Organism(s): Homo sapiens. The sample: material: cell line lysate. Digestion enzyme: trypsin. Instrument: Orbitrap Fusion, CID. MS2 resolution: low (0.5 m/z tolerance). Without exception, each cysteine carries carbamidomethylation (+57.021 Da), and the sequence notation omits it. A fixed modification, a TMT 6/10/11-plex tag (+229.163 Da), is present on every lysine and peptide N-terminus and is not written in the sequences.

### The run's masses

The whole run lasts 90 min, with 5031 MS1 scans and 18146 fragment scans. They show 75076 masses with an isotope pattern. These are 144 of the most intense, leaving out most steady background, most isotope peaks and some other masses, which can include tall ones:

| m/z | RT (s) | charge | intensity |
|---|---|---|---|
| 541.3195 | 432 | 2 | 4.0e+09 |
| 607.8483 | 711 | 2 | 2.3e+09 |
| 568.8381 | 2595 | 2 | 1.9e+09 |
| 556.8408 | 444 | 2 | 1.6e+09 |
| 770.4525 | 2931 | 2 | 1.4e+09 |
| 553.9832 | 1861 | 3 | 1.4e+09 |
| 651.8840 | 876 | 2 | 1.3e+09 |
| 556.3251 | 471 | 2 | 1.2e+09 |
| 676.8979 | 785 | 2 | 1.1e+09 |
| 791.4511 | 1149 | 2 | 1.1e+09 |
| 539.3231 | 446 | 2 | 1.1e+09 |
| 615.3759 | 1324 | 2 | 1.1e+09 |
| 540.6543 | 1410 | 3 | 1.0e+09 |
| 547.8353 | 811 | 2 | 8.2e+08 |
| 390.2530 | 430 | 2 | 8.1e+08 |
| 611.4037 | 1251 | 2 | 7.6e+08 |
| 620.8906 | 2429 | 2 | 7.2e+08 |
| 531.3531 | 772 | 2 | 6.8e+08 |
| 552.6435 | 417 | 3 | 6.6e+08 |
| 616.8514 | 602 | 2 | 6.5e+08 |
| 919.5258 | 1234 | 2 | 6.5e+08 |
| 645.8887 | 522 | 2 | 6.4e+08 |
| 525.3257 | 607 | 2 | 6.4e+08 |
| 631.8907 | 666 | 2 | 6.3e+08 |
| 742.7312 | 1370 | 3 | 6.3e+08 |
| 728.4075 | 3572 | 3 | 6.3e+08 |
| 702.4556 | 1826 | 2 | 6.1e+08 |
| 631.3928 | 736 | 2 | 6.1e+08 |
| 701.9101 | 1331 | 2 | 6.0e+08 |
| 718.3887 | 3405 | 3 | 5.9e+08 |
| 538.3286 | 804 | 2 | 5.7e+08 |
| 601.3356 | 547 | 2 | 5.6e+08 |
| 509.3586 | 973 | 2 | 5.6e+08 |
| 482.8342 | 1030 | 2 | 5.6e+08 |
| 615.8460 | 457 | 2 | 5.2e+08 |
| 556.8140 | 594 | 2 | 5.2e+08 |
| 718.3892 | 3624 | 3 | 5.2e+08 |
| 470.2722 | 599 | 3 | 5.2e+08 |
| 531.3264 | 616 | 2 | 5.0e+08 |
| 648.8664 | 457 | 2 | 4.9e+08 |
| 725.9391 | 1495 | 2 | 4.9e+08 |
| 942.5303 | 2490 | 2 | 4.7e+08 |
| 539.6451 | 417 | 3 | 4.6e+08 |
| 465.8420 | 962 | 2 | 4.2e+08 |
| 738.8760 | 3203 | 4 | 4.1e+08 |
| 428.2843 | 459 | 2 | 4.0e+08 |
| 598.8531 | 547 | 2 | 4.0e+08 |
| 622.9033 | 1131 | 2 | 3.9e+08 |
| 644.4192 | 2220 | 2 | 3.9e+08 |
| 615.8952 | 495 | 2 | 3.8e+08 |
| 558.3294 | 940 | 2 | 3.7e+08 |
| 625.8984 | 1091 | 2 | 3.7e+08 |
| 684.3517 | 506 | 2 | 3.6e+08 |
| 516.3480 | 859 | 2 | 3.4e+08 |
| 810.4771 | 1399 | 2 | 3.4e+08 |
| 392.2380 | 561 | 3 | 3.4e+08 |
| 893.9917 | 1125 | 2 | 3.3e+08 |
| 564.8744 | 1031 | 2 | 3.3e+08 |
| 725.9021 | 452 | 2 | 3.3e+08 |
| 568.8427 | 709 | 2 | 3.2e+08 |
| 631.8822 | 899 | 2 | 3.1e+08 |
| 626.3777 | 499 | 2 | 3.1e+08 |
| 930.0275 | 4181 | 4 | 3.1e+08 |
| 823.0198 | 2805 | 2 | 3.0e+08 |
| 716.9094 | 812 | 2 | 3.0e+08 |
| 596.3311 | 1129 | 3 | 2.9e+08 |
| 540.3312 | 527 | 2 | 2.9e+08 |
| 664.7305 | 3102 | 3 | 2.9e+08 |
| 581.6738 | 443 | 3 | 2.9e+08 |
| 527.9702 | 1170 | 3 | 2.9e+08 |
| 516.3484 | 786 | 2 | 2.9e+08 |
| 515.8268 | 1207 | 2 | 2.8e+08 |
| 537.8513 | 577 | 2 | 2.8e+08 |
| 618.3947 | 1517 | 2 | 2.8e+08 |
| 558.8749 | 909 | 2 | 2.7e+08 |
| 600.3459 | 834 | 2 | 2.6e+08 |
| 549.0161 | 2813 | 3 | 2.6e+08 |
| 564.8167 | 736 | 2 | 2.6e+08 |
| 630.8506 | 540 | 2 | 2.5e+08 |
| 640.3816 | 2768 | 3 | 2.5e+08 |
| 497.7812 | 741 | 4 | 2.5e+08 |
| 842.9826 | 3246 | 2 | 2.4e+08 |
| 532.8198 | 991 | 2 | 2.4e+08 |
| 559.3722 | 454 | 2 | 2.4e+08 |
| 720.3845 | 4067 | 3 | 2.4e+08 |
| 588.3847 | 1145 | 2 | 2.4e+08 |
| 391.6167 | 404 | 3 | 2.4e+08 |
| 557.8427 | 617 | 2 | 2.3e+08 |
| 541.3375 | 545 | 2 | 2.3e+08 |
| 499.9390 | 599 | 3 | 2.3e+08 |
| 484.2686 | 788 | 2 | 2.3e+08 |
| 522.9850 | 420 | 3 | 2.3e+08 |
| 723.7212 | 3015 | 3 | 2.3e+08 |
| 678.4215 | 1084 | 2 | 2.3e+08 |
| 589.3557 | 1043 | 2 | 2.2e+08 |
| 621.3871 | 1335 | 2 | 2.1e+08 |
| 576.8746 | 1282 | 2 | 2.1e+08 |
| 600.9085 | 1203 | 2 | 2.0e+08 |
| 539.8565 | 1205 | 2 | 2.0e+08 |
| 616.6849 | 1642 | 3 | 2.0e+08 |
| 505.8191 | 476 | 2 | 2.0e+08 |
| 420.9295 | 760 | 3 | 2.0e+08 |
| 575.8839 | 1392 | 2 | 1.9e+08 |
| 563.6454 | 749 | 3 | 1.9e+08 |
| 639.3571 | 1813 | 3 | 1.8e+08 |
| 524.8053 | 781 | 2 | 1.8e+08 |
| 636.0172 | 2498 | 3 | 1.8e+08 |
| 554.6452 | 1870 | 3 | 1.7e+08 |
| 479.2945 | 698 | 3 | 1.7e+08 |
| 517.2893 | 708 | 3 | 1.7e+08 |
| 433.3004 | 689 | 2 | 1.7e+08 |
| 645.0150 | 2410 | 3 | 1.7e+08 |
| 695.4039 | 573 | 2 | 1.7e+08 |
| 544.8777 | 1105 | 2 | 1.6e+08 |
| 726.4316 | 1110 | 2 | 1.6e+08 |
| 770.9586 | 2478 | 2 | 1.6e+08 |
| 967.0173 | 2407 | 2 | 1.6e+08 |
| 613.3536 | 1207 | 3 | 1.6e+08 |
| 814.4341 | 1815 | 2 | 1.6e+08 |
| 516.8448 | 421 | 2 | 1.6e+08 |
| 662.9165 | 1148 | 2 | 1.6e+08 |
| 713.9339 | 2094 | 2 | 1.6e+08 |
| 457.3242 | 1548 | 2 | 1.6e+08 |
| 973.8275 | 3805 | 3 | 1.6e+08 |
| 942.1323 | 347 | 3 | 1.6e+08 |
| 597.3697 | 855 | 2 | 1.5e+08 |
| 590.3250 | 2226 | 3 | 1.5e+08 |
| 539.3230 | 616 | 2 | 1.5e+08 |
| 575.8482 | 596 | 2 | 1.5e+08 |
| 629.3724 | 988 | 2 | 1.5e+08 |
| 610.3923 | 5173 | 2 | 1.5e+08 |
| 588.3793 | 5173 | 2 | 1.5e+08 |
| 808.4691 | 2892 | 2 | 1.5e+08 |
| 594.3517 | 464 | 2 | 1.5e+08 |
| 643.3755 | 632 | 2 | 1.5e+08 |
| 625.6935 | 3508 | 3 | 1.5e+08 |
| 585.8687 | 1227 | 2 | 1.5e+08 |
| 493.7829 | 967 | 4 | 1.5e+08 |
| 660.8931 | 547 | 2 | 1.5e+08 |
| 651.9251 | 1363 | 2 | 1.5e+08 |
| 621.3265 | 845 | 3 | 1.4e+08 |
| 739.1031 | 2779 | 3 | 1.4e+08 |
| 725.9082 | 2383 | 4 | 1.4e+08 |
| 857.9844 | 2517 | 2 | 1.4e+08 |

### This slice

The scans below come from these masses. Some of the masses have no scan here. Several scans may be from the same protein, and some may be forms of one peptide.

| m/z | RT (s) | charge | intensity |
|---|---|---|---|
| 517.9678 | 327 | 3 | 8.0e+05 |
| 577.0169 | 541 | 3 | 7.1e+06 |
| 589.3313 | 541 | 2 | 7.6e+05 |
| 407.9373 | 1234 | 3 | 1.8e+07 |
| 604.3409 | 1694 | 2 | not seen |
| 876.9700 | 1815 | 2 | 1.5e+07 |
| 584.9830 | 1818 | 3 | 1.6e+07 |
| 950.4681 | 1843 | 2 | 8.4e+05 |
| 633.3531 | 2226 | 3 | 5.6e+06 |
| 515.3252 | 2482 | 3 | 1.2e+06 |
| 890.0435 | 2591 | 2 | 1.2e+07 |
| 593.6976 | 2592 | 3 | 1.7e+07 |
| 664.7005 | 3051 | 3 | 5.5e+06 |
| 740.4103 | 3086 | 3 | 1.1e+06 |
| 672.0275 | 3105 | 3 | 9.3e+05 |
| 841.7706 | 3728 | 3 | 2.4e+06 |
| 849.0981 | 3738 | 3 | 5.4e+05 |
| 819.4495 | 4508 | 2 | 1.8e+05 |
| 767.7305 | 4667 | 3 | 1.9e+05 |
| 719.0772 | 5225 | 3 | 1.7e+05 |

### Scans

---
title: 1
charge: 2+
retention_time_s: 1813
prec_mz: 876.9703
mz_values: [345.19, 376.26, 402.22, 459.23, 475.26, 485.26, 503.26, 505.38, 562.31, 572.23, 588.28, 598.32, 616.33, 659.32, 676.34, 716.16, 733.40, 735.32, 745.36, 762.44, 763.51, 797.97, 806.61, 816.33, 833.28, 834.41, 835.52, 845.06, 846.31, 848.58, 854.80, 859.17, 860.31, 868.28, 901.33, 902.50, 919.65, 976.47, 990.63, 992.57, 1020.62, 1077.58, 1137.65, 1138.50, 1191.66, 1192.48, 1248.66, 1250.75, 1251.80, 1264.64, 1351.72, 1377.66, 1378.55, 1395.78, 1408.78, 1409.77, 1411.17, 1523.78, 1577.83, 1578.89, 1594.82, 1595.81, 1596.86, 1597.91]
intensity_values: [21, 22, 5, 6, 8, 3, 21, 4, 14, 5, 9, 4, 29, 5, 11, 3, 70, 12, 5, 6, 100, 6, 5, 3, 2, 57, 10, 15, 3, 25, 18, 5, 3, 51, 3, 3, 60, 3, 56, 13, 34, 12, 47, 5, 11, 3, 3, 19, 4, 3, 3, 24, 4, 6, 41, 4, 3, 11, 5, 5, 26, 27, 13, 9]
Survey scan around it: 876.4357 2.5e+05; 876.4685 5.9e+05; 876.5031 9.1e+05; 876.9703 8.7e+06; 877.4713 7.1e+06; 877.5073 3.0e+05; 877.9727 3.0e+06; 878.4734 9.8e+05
What each peak is: 376.26 -> y1+, 505.38 -> y2+, 562.31 -> y3+, 733.40 -> y5+, 919.65 -> y6+, 990.63 -> y7+, 1137.65 -> y8+, 1250.75 -> y9+, 1351.72 -> y10+, 1408.78 -> y11+, 345.19 -> b1+, 402.22 -> b2+, 503.26 -> b3+, 616.33 -> b4+, 763.51 -> b5+, 834.41 -> b6+, 1020.62 -> b7+, 1077.58 -> b8+, 1191.66 -> b9+, 1248.66 -> b10+, 1377.66 -> b11+, 659.32 -> y4-NH3+, 485.26 -> b3-H2O+, 598.32 -> b4-H2O+, 745.36 -> b5-H2O+, 816.33 -> b6-H2O+, 475.26 -> a3+, 588.28 -> a4+, 735.32 -> a5+, 992.57 -> a7+, 676.34 -> y4+ or y10++, 868.28 -> parent-H2O++, 835.52 -> b6+ isotope, 1138.50 -> y8+ isotope, 1192.48 -> b9+ isotope, 1251.80 -> y9+ isotope, 1378.55 -> b11+ isotope, 1409.77 -> y11+ isotope
Leading candidate: DGTLFAWGNGEK 99%

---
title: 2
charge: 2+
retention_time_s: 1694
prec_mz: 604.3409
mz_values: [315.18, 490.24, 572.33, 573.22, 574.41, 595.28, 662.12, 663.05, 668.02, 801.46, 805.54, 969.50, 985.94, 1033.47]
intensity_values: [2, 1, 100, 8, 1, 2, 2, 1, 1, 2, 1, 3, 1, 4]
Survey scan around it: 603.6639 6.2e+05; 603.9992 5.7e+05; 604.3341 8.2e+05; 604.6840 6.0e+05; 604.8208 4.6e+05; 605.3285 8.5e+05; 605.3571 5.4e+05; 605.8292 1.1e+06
What each peak is: 490.24 -> b2+, 1033.47 -> b7+, 315.18 -> a1+, 595.28 -> parent-H2O++
Leading candidate: IM[Oxidation]IAMLDR 85%; IMIAM[Oxidation]LDR 5%
These differ only in where the modification sits.

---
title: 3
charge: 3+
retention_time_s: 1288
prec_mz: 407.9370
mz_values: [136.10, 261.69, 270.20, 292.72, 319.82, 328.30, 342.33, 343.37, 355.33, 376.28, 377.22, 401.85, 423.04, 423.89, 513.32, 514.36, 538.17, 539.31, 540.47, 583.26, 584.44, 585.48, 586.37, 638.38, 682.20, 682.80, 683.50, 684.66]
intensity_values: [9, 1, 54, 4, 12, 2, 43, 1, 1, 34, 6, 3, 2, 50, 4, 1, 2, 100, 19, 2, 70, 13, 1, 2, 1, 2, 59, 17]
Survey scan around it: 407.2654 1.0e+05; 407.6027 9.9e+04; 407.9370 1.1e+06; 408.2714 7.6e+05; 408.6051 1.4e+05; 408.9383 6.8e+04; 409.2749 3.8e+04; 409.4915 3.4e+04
What each peak is: 376.28 -> y1+, 539.31 -> y2+, 270.20 -> y2++, 638.38 -> y3+, 319.82 -> y3++, 513.32 -> b3+, 584.44 -> b4+, 292.72 -> b4++, 683.50 -> b5+, 342.33 -> b5++, 423.89 -> b6++, 401.85 -> parent-H2O+++, 136.10 -> imm(Y), 377.22 -> y1+ isotope, 514.36 -> b3+ isotope, 540.47 -> y2+ isotope, 585.48 -> b4+ isotope, 684.66 -> b5+ isotope
Leading candidate: VLAAVYK 98%

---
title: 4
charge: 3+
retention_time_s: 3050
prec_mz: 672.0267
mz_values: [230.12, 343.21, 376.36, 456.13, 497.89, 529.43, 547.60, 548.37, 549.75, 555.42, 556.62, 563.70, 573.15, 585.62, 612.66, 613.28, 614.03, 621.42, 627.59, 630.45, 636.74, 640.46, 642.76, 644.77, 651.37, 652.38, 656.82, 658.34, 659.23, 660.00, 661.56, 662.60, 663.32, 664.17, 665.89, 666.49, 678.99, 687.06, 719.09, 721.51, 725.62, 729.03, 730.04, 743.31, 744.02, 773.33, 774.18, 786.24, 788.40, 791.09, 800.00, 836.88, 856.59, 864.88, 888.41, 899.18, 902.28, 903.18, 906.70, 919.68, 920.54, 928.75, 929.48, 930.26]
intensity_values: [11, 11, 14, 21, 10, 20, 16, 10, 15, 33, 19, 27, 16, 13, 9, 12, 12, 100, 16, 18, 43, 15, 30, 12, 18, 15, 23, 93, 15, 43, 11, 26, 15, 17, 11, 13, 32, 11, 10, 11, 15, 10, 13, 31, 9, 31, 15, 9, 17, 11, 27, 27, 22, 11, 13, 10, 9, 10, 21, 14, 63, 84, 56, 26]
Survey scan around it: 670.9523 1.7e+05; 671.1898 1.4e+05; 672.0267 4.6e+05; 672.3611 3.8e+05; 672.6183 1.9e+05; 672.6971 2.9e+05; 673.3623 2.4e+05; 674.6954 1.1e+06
What each peak is: 529.43 -> y4+, 658.34 -> y5+, 773.33 -> y6+, 888.41 -> y7+, 343.21 -> b1+, 555.42 -> b3+, 563.70 -> b8++, 621.42 -> b9++, 678.99 -> b10++, 743.31 -> b11++, 800.00 -> b12++, 856.59 -> b13++, 920.54 -> b14++, 659.23 -> y5+ isotope, 774.18 -> y6+ isotope
Leading candidate: LLVLYSGEDDELLQR + a sodium ion in place of a proton (+21.982 Da) (site open) 90%

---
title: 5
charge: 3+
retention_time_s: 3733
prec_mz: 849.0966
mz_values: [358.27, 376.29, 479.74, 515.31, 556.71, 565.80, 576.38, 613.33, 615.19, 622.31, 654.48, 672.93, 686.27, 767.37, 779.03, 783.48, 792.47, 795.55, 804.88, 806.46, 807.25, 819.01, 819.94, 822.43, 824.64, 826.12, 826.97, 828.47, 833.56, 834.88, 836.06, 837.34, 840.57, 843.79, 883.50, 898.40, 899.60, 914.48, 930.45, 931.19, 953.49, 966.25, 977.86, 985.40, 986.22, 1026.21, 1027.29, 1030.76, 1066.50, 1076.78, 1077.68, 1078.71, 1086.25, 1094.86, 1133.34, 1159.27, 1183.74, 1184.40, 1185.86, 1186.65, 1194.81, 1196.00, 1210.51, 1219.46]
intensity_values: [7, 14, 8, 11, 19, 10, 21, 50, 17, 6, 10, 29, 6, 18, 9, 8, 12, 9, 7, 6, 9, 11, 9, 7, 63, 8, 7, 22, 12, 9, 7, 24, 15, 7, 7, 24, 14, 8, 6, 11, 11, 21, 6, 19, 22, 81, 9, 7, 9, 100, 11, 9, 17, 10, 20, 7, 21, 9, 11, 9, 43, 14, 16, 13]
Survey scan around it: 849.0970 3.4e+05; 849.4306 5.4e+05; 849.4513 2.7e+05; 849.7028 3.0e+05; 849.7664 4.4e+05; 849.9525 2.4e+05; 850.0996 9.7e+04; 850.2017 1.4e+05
What each peak is: -
Leading candidate: unidentified

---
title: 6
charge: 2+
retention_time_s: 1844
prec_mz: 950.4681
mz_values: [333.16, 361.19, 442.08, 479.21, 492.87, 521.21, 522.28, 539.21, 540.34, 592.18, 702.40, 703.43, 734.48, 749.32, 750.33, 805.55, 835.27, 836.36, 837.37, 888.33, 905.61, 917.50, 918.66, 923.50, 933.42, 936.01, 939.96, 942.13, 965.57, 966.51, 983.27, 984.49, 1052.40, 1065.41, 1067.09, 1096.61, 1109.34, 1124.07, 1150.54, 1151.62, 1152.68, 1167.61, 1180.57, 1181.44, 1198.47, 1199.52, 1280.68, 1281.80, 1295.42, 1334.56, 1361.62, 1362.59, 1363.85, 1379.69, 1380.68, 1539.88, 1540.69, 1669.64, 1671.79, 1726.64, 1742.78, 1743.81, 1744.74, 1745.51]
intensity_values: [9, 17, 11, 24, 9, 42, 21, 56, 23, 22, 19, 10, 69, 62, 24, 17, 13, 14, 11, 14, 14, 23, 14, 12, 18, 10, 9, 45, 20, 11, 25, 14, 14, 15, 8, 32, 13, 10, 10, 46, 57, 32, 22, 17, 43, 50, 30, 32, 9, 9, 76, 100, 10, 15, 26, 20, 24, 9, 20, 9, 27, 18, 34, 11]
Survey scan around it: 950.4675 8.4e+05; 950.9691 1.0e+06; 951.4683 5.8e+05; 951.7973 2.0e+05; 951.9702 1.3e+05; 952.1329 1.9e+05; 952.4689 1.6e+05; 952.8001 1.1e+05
What each peak is: 539.21 -> y5+, 702.40 -> y6+, 917.50 -> y8+, 1151.62 -> y10+, 1280.68 -> y11+, 1379.69 -> y12+, 361.19 -> b1+, 521.21 -> b2+, 749.32 -> b4+, 836.36 -> b5+, 1198.47 -> b8+, 1361.62 -> b9+, 1052.40 -> b7-H2O+, 1180.57 -> b8-H2O+, 333.16 -> a1+, 592.18 -> a3+, 540.34 -> y5+ isotope, 703.43 -> y6+ isotope, 750.33 -> b4+ isotope, 918.66 -> y8+ isotope
Leading candidate: MCVESFSQYPPLGR 99%

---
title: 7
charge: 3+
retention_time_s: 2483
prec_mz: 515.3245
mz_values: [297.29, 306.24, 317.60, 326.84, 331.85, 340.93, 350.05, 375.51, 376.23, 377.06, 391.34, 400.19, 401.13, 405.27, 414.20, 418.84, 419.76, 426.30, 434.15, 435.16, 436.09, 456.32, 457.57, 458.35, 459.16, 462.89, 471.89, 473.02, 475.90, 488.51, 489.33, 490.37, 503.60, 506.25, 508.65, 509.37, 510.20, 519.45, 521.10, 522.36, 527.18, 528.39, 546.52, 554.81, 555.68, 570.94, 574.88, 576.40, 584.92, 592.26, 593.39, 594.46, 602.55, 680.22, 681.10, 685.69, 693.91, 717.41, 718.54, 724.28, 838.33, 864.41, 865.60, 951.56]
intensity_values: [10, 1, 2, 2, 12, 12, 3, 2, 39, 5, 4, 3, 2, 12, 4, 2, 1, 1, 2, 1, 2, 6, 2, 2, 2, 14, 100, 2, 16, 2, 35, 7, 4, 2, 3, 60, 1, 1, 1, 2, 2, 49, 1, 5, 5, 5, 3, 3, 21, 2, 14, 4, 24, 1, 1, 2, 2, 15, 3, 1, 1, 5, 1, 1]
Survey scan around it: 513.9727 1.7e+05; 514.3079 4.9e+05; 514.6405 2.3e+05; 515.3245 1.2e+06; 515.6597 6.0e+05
What each peak is: 376.23 -> y1+, 489.33 -> y2+, 602.55 -> y3+, 717.41 -> y4+, 864.41 -> y5+, 951.56 -> y6+, 456.32 -> b2+, 593.39 -> b3+, 297.29 -> b3++, 340.93 -> b4++, 414.20 -> b5++, 471.89 -> b6++, 528.39 -> b7++, 584.92 -> b8++, 331.85 -> b4-H2O++, 405.27 -> b5-H2O++, 462.89 -> b6-H2O++, 509.37 -> parent-H2O+++, 377.06 -> y1+ isotope, 490.37 -> y2+ isotope, 594.46 -> b3+ isotope, 718.54 -> y4+ isotope, 865.60 -> y5+ isotope
Leading candidate: LLHSFDLLK 99%

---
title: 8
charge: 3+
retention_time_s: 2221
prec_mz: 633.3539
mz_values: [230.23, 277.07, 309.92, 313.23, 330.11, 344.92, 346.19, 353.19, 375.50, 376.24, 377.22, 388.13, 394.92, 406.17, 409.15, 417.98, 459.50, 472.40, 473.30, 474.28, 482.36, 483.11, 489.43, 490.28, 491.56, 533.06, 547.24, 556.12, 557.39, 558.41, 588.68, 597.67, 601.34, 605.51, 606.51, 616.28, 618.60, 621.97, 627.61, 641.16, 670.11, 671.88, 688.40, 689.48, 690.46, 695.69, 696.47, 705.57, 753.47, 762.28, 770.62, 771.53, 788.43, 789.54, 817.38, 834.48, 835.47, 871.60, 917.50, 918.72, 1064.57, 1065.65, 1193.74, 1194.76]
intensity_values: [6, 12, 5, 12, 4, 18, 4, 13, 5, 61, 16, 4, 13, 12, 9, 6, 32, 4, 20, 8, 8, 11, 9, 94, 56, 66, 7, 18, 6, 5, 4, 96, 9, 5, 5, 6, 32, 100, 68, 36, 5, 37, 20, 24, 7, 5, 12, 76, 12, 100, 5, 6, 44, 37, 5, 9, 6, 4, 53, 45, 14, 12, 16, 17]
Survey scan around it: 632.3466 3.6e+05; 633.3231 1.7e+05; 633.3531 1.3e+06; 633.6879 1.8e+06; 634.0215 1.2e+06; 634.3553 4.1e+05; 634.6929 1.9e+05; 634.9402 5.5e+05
What each peak is: 376.24 -> y1+, 490.28 -> y2+, 618.60 -> y3+, 309.92 -> y3++, 353.19 -> y4++, 834.48 -> y5+, 417.98 -> y5++, 491.56 -> y6++, 556.12 -> y7++, 605.51 -> y8++, 689.48 -> b4+, 788.43 -> b5+, 394.92 -> b5++, 917.50 -> b6+, 459.50 -> b6++, 1064.57 -> b7+, 533.06 -> b7++, 1193.74 -> b8+, 597.67 -> b8++, 641.16 -> b9++, 762.28 -> b11++, 472.40 -> y2-H2O+, 473.30 -> y2-NH3+, 601.34 -> y3-NH3+, 688.40 -> y4-NH3+, 817.38 -> y5-NH3+, 482.36 -> y6-H2O++, 770.62 -> b5-H2O+, 771.53 -> b5-NH3+, 627.61 -> parent-H2O+++, 377.22 -> y1+ isotope, 474.28 -> y2-NH3+ isotope, 690.46 -> b4+ isotope, 835.47 -> y5+ isotope, 1065.65 -> b7+ isotope
Leading candidate: AQFLVEFESQNK 99%

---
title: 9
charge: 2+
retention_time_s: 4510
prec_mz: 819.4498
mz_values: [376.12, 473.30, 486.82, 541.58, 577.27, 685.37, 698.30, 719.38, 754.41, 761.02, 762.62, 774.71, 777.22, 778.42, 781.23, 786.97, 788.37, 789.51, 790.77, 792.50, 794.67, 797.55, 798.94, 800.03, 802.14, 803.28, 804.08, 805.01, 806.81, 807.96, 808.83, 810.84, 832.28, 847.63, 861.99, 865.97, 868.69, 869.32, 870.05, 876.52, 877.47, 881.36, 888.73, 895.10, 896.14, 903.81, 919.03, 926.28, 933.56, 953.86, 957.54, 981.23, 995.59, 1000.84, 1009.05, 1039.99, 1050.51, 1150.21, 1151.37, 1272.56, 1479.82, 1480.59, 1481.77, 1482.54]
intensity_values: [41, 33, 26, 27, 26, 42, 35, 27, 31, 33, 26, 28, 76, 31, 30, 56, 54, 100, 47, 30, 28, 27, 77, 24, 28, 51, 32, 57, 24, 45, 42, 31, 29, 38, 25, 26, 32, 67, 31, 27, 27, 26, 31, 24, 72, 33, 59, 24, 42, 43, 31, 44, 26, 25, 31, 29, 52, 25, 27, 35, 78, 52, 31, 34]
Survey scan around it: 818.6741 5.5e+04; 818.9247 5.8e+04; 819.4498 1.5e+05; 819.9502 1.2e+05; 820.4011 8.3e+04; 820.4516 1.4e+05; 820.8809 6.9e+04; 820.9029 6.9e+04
What each peak is: -
Leading candidate: unassigned

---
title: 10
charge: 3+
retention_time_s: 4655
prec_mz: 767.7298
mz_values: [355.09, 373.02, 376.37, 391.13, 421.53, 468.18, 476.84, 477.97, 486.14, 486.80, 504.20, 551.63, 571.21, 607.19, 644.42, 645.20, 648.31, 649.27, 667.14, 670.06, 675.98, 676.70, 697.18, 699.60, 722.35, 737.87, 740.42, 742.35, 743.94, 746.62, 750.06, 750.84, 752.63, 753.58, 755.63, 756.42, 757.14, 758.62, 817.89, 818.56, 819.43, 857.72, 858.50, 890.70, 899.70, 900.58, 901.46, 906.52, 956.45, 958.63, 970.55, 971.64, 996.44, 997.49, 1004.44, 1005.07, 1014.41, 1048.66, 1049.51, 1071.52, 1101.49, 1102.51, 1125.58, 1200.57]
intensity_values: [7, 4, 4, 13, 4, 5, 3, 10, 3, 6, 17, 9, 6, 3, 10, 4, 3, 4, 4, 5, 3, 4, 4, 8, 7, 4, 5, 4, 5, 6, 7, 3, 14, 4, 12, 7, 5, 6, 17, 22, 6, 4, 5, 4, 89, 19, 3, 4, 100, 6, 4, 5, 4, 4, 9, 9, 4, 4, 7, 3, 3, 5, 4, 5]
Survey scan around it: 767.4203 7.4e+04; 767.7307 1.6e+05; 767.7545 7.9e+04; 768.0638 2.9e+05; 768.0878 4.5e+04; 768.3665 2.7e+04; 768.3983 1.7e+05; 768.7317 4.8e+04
What each peak is: 391.13 -> y4+, 504.20 -> y5+, 996.44 -> y9+, 970.55 -> b6+, 1071.52 -> b7+, 817.89 -> b12++, 899.70 -> b13++, 956.45 -> b14++, 1004.44 -> b15++, 644.42 -> b9-H2O++, 752.63 -> b11-H2O++
Leading candidate: TYYSLITSFSELYLPSST 90%

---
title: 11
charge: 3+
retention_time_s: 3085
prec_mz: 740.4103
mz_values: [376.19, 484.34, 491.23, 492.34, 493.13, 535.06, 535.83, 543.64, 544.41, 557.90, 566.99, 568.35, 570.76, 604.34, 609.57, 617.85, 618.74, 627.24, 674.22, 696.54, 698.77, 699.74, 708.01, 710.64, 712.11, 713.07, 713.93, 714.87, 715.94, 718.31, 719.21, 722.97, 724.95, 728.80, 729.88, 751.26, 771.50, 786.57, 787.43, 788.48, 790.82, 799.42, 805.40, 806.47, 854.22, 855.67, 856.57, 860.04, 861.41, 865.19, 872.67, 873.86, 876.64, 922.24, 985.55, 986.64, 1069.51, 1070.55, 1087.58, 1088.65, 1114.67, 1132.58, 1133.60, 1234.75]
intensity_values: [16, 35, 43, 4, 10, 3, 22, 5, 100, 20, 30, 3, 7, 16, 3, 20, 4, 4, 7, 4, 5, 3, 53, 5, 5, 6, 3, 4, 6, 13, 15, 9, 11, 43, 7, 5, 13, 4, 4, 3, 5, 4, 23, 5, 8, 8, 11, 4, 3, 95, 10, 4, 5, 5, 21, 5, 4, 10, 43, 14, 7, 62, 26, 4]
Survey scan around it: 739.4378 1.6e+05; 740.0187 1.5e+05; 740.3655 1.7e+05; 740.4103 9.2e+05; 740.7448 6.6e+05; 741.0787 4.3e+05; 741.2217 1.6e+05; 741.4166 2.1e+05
What each peak is: 376.19 -> y1+, 491.23 -> y2+, 604.34 -> y3+, 718.31 -> y4+, 805.40 -> y5+, 1087.58 -> y8+, 544.41 -> y8++, 617.85 -> y9++, 674.22 -> y10++, 724.95 -> y11++, 771.50 -> b4+, 985.55 -> b6+, 1132.58 -> b7+, 566.99 -> b7++, 708.01 -> b10++, 865.19 -> b13++, 1069.51 -> y8-H2O+, 1070.55 -> y8-NH3+, 557.90 -> b7-H2O++, 799.42 -> b12-H2O++, 492.34 -> y2+ isotope, 806.47 -> y5+ isotope, 986.64 -> b6+ isotope, 1088.65 -> y8+ isotope, 1133.60 -> b7+ isotope
Leading candidate: LEWLTLM[Oxidation]PNASNLDK 99%

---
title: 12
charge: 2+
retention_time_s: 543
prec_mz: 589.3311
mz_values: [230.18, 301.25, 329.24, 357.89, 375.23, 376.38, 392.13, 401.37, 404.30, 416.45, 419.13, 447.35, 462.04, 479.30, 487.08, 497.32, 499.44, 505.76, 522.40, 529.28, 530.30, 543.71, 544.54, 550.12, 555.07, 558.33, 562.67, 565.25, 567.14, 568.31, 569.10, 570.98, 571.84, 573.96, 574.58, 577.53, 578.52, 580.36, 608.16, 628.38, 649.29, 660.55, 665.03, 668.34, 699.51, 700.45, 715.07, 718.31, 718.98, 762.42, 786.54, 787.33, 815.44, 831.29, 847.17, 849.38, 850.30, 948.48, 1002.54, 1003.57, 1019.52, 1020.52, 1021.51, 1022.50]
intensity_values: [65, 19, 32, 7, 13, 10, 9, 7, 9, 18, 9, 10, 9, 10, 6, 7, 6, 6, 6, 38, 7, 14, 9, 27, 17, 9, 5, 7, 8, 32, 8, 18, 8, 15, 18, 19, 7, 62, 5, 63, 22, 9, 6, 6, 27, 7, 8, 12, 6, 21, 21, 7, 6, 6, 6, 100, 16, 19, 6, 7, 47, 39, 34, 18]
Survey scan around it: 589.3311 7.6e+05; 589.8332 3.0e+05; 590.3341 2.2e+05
What each peak is: 392.13 -> y3+, 479.30 -> y4+, 550.12 -> y5+, 649.29 -> y6+, 762.42 -> y7+, 849.38 -> y8+, 329.24 -> b1+, 529.28 -> b3+, 628.38 -> b4+, 699.51 -> b5+, 786.54 -> b6+, 1003.57 -> b8+, 375.23 -> y3-NH3+, 301.25 -> a1+, 580.36 -> parent-H2O++, 530.30 -> b3+ isotope, 700.45 -> b5+ isotope, 850.30 -> y8+ isotope
Leading candidate: VSLVASCGR 99%

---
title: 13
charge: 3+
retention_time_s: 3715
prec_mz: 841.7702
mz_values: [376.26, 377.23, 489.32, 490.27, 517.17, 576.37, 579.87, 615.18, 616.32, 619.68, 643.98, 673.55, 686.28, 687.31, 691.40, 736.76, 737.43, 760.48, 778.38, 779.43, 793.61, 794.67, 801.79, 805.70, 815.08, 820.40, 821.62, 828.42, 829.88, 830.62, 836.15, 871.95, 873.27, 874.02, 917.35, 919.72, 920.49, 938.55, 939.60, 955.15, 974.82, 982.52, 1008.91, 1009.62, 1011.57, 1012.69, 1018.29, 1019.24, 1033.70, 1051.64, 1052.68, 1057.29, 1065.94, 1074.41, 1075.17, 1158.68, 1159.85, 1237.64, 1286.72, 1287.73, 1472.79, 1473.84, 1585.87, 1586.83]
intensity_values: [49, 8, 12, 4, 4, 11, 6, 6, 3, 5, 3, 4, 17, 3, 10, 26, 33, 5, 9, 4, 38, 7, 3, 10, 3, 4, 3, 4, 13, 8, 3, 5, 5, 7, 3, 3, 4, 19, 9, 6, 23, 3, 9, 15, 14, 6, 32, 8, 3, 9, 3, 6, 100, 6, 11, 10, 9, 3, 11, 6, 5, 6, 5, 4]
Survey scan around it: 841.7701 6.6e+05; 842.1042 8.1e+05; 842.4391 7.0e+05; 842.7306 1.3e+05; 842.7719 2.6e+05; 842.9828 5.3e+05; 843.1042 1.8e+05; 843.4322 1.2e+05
What each peak is: 376.26 -> y1+, 489.32 -> y2+, 576.37 -> y3+, 691.40 -> y4+, 778.38 -> y5+, 938.55 -> y6+, 1051.64 -> y7+, 1237.64 -> y8+, 919.72 -> y13++, 955.15 -> y14++, 615.18 -> b3+, 686.28 -> b4+, 1011.57 -> b7+, 1158.68 -> b8+, 579.87 -> b8++, 1286.72 -> b9+, 643.98 -> b9++, 1472.79 -> b10+, 736.76 -> b10++, 1585.87 -> b11+, 793.61 -> b11++, 974.82 -> b14++, 1018.29 -> b15++, 673.55 -> y4-H2O+, 760.48 -> y5-H2O+, 920.49 -> y6-H2O+, 1008.91 -> b15-H2O++, 1065.94 -> b16-H2O++, 377.23 -> y1+ isotope, 490.27 -> y2+ isotope, 616.32 -> b3+ isotope, 687.31 -> b4+ isotope, 779.43 -> y5+ isotope, 939.60 -> y6+ isotope, 1012.69 -> b7+ isotope, 1052.68 -> y7+ isotope, 1287.73 -> b9+ isotope, 1473.84 -> b10+ isotope, 1586.83 -> b11+ isotope
Leading candidate: QQEAPDLFQWLCSDSLK 99%

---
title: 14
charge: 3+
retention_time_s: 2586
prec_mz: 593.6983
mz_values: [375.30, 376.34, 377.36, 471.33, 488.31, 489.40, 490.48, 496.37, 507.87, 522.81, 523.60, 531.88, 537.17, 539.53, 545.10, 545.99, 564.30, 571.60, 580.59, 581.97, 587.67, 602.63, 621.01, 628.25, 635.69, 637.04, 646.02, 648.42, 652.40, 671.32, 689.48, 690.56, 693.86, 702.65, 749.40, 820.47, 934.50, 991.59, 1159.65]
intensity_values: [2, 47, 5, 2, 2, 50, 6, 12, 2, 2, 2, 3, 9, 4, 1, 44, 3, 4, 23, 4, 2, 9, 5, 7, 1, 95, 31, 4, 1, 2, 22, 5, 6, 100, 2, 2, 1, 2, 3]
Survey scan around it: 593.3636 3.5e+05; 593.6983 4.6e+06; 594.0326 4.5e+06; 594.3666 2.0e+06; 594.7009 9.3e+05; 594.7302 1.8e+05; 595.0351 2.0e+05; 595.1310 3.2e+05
What each peak is: 376.34 -> y1+, 489.40 -> y2+, 602.63 -> y3+, 689.48 -> y4+, 648.42 -> b4+, 375.30 -> b5++, 820.47 -> b6+, 991.59 -> b8+, 496.37 -> b8++, 545.99 -> b9++, 646.02 -> b11++, 702.65 -> b12++, 537.17 -> b9-H2O++, 1159.65 -> b10-H2O+, 580.59 -> b10-H2O++, 637.04 -> b11-H2O++, 377.36 -> y1+ isotope, 490.48 -> y2+ isotope, 690.56 -> y4+ isotope
Leading candidate: ASFITANGVSLLK 99%

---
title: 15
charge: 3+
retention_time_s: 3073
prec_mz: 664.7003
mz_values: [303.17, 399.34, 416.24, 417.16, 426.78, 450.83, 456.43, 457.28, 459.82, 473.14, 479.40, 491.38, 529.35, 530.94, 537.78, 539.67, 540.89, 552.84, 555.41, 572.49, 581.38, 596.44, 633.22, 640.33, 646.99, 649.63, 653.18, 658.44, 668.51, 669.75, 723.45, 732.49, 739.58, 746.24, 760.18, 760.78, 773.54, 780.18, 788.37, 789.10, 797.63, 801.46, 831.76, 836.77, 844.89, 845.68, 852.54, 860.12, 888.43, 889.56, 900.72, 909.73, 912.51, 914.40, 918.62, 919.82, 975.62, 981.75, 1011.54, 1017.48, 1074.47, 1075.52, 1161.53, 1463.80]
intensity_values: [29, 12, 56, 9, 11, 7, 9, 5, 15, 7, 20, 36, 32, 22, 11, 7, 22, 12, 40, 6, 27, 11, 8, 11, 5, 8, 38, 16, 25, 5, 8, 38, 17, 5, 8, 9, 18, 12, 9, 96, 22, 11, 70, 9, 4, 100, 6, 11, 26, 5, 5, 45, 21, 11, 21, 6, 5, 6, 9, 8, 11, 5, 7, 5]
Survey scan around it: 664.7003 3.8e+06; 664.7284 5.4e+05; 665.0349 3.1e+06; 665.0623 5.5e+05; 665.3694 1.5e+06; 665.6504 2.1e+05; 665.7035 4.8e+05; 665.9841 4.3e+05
Relative to scan 4, the neutral mass is about 21.98 Da lighter. The peaks in common include that scan's b3+, y4+, y5+, y6+ and y7+. Moved by the same mass, divided by the ion's charge: that scan's b8++ to 552.84, b11++ to 732.49, b12++ to 789.10, b13++ to 845.68, b14++ to 909.73.
What each peak is: 303.17 -> y2+, 416.24 -> y3+, 529.35 -> y4+, 658.44 -> y5+, 773.54 -> y6+, 888.43 -> y7+, 1017.48 -> y8+, 1074.47 -> y9+, 537.78 -> y9++, 1161.53 -> y10+, 581.38 -> y10++, 456.43 -> b2+, 555.41 -> b3+, 668.51 -> b4+, 831.76 -> b5+, 918.62 -> b6+, 459.82 -> b6++, 975.62 -> b7+, 552.84 -> b8++, 1463.80 -> b11+, 732.49 -> b11++, 789.10 -> b12++, 845.68 -> b13++, 909.73 -> b14++, 399.34 -> y3-NH3+, 640.33 -> y5-H2O+, 572.49 -> y10-H2O++, 479.40 -> b7-H2O++, 723.45 -> b11-H2O++, 780.18 -> b12-H2O++, 417.16 -> y3+ isotope, 889.56 -> y7+ isotope, 1075.52 -> y9+ isotope
Leading candidate: LLVLYSGEDDELLQR 99%

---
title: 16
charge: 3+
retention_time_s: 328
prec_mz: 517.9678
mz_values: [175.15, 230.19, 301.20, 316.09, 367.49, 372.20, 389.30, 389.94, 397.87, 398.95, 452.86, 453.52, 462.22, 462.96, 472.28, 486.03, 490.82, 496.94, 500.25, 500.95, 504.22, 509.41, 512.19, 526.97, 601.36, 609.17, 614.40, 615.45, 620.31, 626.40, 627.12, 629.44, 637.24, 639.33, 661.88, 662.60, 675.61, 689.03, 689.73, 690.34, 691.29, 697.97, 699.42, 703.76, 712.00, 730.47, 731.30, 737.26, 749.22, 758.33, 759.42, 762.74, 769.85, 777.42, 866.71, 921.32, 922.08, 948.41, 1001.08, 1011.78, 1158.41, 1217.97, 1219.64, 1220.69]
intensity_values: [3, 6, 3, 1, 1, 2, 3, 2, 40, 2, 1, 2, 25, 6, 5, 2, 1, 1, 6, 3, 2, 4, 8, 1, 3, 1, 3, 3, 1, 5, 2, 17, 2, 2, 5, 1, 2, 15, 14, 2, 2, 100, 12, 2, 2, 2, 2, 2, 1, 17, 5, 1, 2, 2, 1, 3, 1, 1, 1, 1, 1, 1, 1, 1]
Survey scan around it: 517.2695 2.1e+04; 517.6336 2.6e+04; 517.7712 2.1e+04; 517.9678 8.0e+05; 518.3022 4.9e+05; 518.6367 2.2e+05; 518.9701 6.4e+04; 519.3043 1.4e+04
What each peak is: 175.15 -> y1+, 397.87 -> y4++, 462.22 -> y5++, 626.40 -> y8++, 301.20 -> b1+, 500.25 -> b3+, 629.44 -> b4+, 758.33 -> b5+, 921.32 -> b6+, 689.03 -> b8++, 614.40 -> y3-NH3+, 472.28 -> a3+, 512.19 -> parent-H2O+++, 759.42 -> b5+ isotope
Leading candidate: AAQEEYVKR 90%

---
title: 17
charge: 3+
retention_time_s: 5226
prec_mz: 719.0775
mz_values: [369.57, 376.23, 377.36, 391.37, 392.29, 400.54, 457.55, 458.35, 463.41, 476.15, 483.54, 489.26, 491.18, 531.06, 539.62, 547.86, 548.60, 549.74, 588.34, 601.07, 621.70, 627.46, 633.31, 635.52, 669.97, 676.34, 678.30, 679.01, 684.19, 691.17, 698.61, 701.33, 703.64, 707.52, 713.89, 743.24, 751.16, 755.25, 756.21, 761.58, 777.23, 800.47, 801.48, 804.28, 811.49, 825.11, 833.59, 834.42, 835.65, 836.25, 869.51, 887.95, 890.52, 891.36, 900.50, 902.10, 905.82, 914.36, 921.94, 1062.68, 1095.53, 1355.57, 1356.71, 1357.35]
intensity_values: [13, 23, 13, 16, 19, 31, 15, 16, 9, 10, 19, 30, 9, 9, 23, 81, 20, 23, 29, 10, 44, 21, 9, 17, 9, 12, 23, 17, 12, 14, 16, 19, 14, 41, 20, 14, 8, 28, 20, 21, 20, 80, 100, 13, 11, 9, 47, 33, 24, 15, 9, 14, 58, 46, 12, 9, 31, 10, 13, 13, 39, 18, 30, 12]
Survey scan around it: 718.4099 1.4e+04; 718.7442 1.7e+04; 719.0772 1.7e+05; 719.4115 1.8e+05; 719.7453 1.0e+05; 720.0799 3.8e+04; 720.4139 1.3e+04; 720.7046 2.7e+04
What each peak is: 376.23 -> y1+, 489.26 -> y2+, 588.34 -> y3+, 800.47 -> y5+, 914.36 -> y6+, 701.33 -> y10++, 801.48 -> y12++, 755.25 -> b5+, 483.54 -> b7++, 547.86 -> b8++, 621.70 -> b9++, 1355.57 -> b10+, 678.30 -> b10++, 833.59 -> b13++, 890.52 -> b14++
Leading candidate: NLPSNPLEFNPDVLK 99%

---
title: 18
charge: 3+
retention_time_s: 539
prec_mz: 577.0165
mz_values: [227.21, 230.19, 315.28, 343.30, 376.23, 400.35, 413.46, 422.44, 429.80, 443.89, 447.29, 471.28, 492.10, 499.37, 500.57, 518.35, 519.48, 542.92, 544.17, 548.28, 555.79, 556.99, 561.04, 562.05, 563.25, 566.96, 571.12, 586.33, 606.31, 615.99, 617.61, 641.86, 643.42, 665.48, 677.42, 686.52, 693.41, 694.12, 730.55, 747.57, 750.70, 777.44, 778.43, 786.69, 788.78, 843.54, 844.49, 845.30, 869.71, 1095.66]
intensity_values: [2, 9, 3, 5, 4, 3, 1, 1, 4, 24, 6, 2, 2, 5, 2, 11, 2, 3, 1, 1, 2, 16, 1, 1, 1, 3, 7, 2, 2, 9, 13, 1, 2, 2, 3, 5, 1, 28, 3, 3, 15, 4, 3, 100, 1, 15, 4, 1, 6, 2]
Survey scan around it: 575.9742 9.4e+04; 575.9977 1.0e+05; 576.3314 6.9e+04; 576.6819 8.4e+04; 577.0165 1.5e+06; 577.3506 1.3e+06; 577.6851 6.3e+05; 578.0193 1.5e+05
What each peak is: 376.23 -> y1+, 447.29 -> y2+, 518.35 -> y3+, 617.61 -> y4+, 843.54 -> y6+, 615.99 -> y10++, 665.48 -> y11++, 694.12 -> y12++, 343.30 -> b1+, 400.35 -> b2+, 499.37 -> b3+, 586.33 -> b4+, 643.42 -> b5+, 730.55 -> b6+, 443.89 -> b7++, 556.99 -> b9++, 677.42 -> b12++, 315.28 -> a1+, 471.28 -> a3+, 571.12 -> parent-H2O+++, 519.48 -> y3+ isotope, 844.49 -> y6+ isotope
Leading candidate: LGVSGSRPEVAAK 99%

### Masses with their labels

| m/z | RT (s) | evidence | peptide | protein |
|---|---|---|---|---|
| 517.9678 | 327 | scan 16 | AAQEEYVKR | ALDOA |
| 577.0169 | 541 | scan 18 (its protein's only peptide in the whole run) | LGVSGSRPEVAAK | KIAA1671 (rests on one peptide) |
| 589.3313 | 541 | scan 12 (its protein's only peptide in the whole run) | VSLVASCGR | KLHL18 (rests on one peptide) |
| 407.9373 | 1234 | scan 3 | VLAAVYK | ALDOA (or a close relative) |
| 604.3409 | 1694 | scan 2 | IM[Oxidation]IAMLDR (site uncertain) | GCA |
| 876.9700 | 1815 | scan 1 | DGTLFAWGNGEK | EIF2A |
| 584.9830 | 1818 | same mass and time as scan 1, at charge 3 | DGTLFAWGNGEK | EIF2A |
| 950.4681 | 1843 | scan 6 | MCVESFSQYPPLGR | EEF1A2 |
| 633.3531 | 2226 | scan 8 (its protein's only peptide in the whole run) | AQFLVEFESQNK | ERCC6L (rests on one peptide) |
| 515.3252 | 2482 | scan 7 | LLHSFDLLK | EIF2A |
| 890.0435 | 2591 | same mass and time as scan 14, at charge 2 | ASFITANGVSLLK | UNC45A |
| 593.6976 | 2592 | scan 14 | ASFITANGVSLLK | UNC45A |
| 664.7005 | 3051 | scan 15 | LLVLYSGEDDELLQR | UNC45A |
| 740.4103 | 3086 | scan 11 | LEWLTLM[Oxidation]PNASNLDK | ESYT2 (or a close relative) |
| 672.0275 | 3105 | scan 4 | LLVLYSGEDDELLQR plus a sodium ion in place of a proton (+21.982 Da), site not determined | UNC45A |
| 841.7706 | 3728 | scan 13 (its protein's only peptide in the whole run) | QQEAPDLFQWLCSDSLK | CRELD1 (rests on one peptide) |
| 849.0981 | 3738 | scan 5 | unknown | - |
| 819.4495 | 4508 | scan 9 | unknown | - |
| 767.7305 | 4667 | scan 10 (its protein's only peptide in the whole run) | TYYSLITSFSELYLPSST | ENOPH1 (rests on one peptide) |
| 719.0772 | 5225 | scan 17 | NLPSNPLEFNPDVLK | ESYT2 |

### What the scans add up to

- Scans 1 and 7: 2 peptides of Eukaryotic translation initiation factor 2A (EIF2A, Q9BY44). These scans cover residues 47-58 and 69-77 of its 585 residues.
- Scans 3 and 16: 2 peptides of Fructose-bisphosphate aldolase A (ALDOA, P04075). These scans cover residues 209-215 and 323-331 of its 364 residues. 1 of the peptides could also come from a close relative.
- Scans 4, 14 and 15: 2 peptides of Protein unc-45 homolog A (UNC45A, Q9H3U1). These scans cover residues 471-483 and 822-836 of its 944 residues.
- Scans 11 and 17: 2 peptides of Isoform 6 of Extended synaptotagmin-2 (ESYT2, A0FGR8-6). These scans cover residues 503-517 and 547-561 of its 942 residues. 1 of the peptides could also come from a close relative.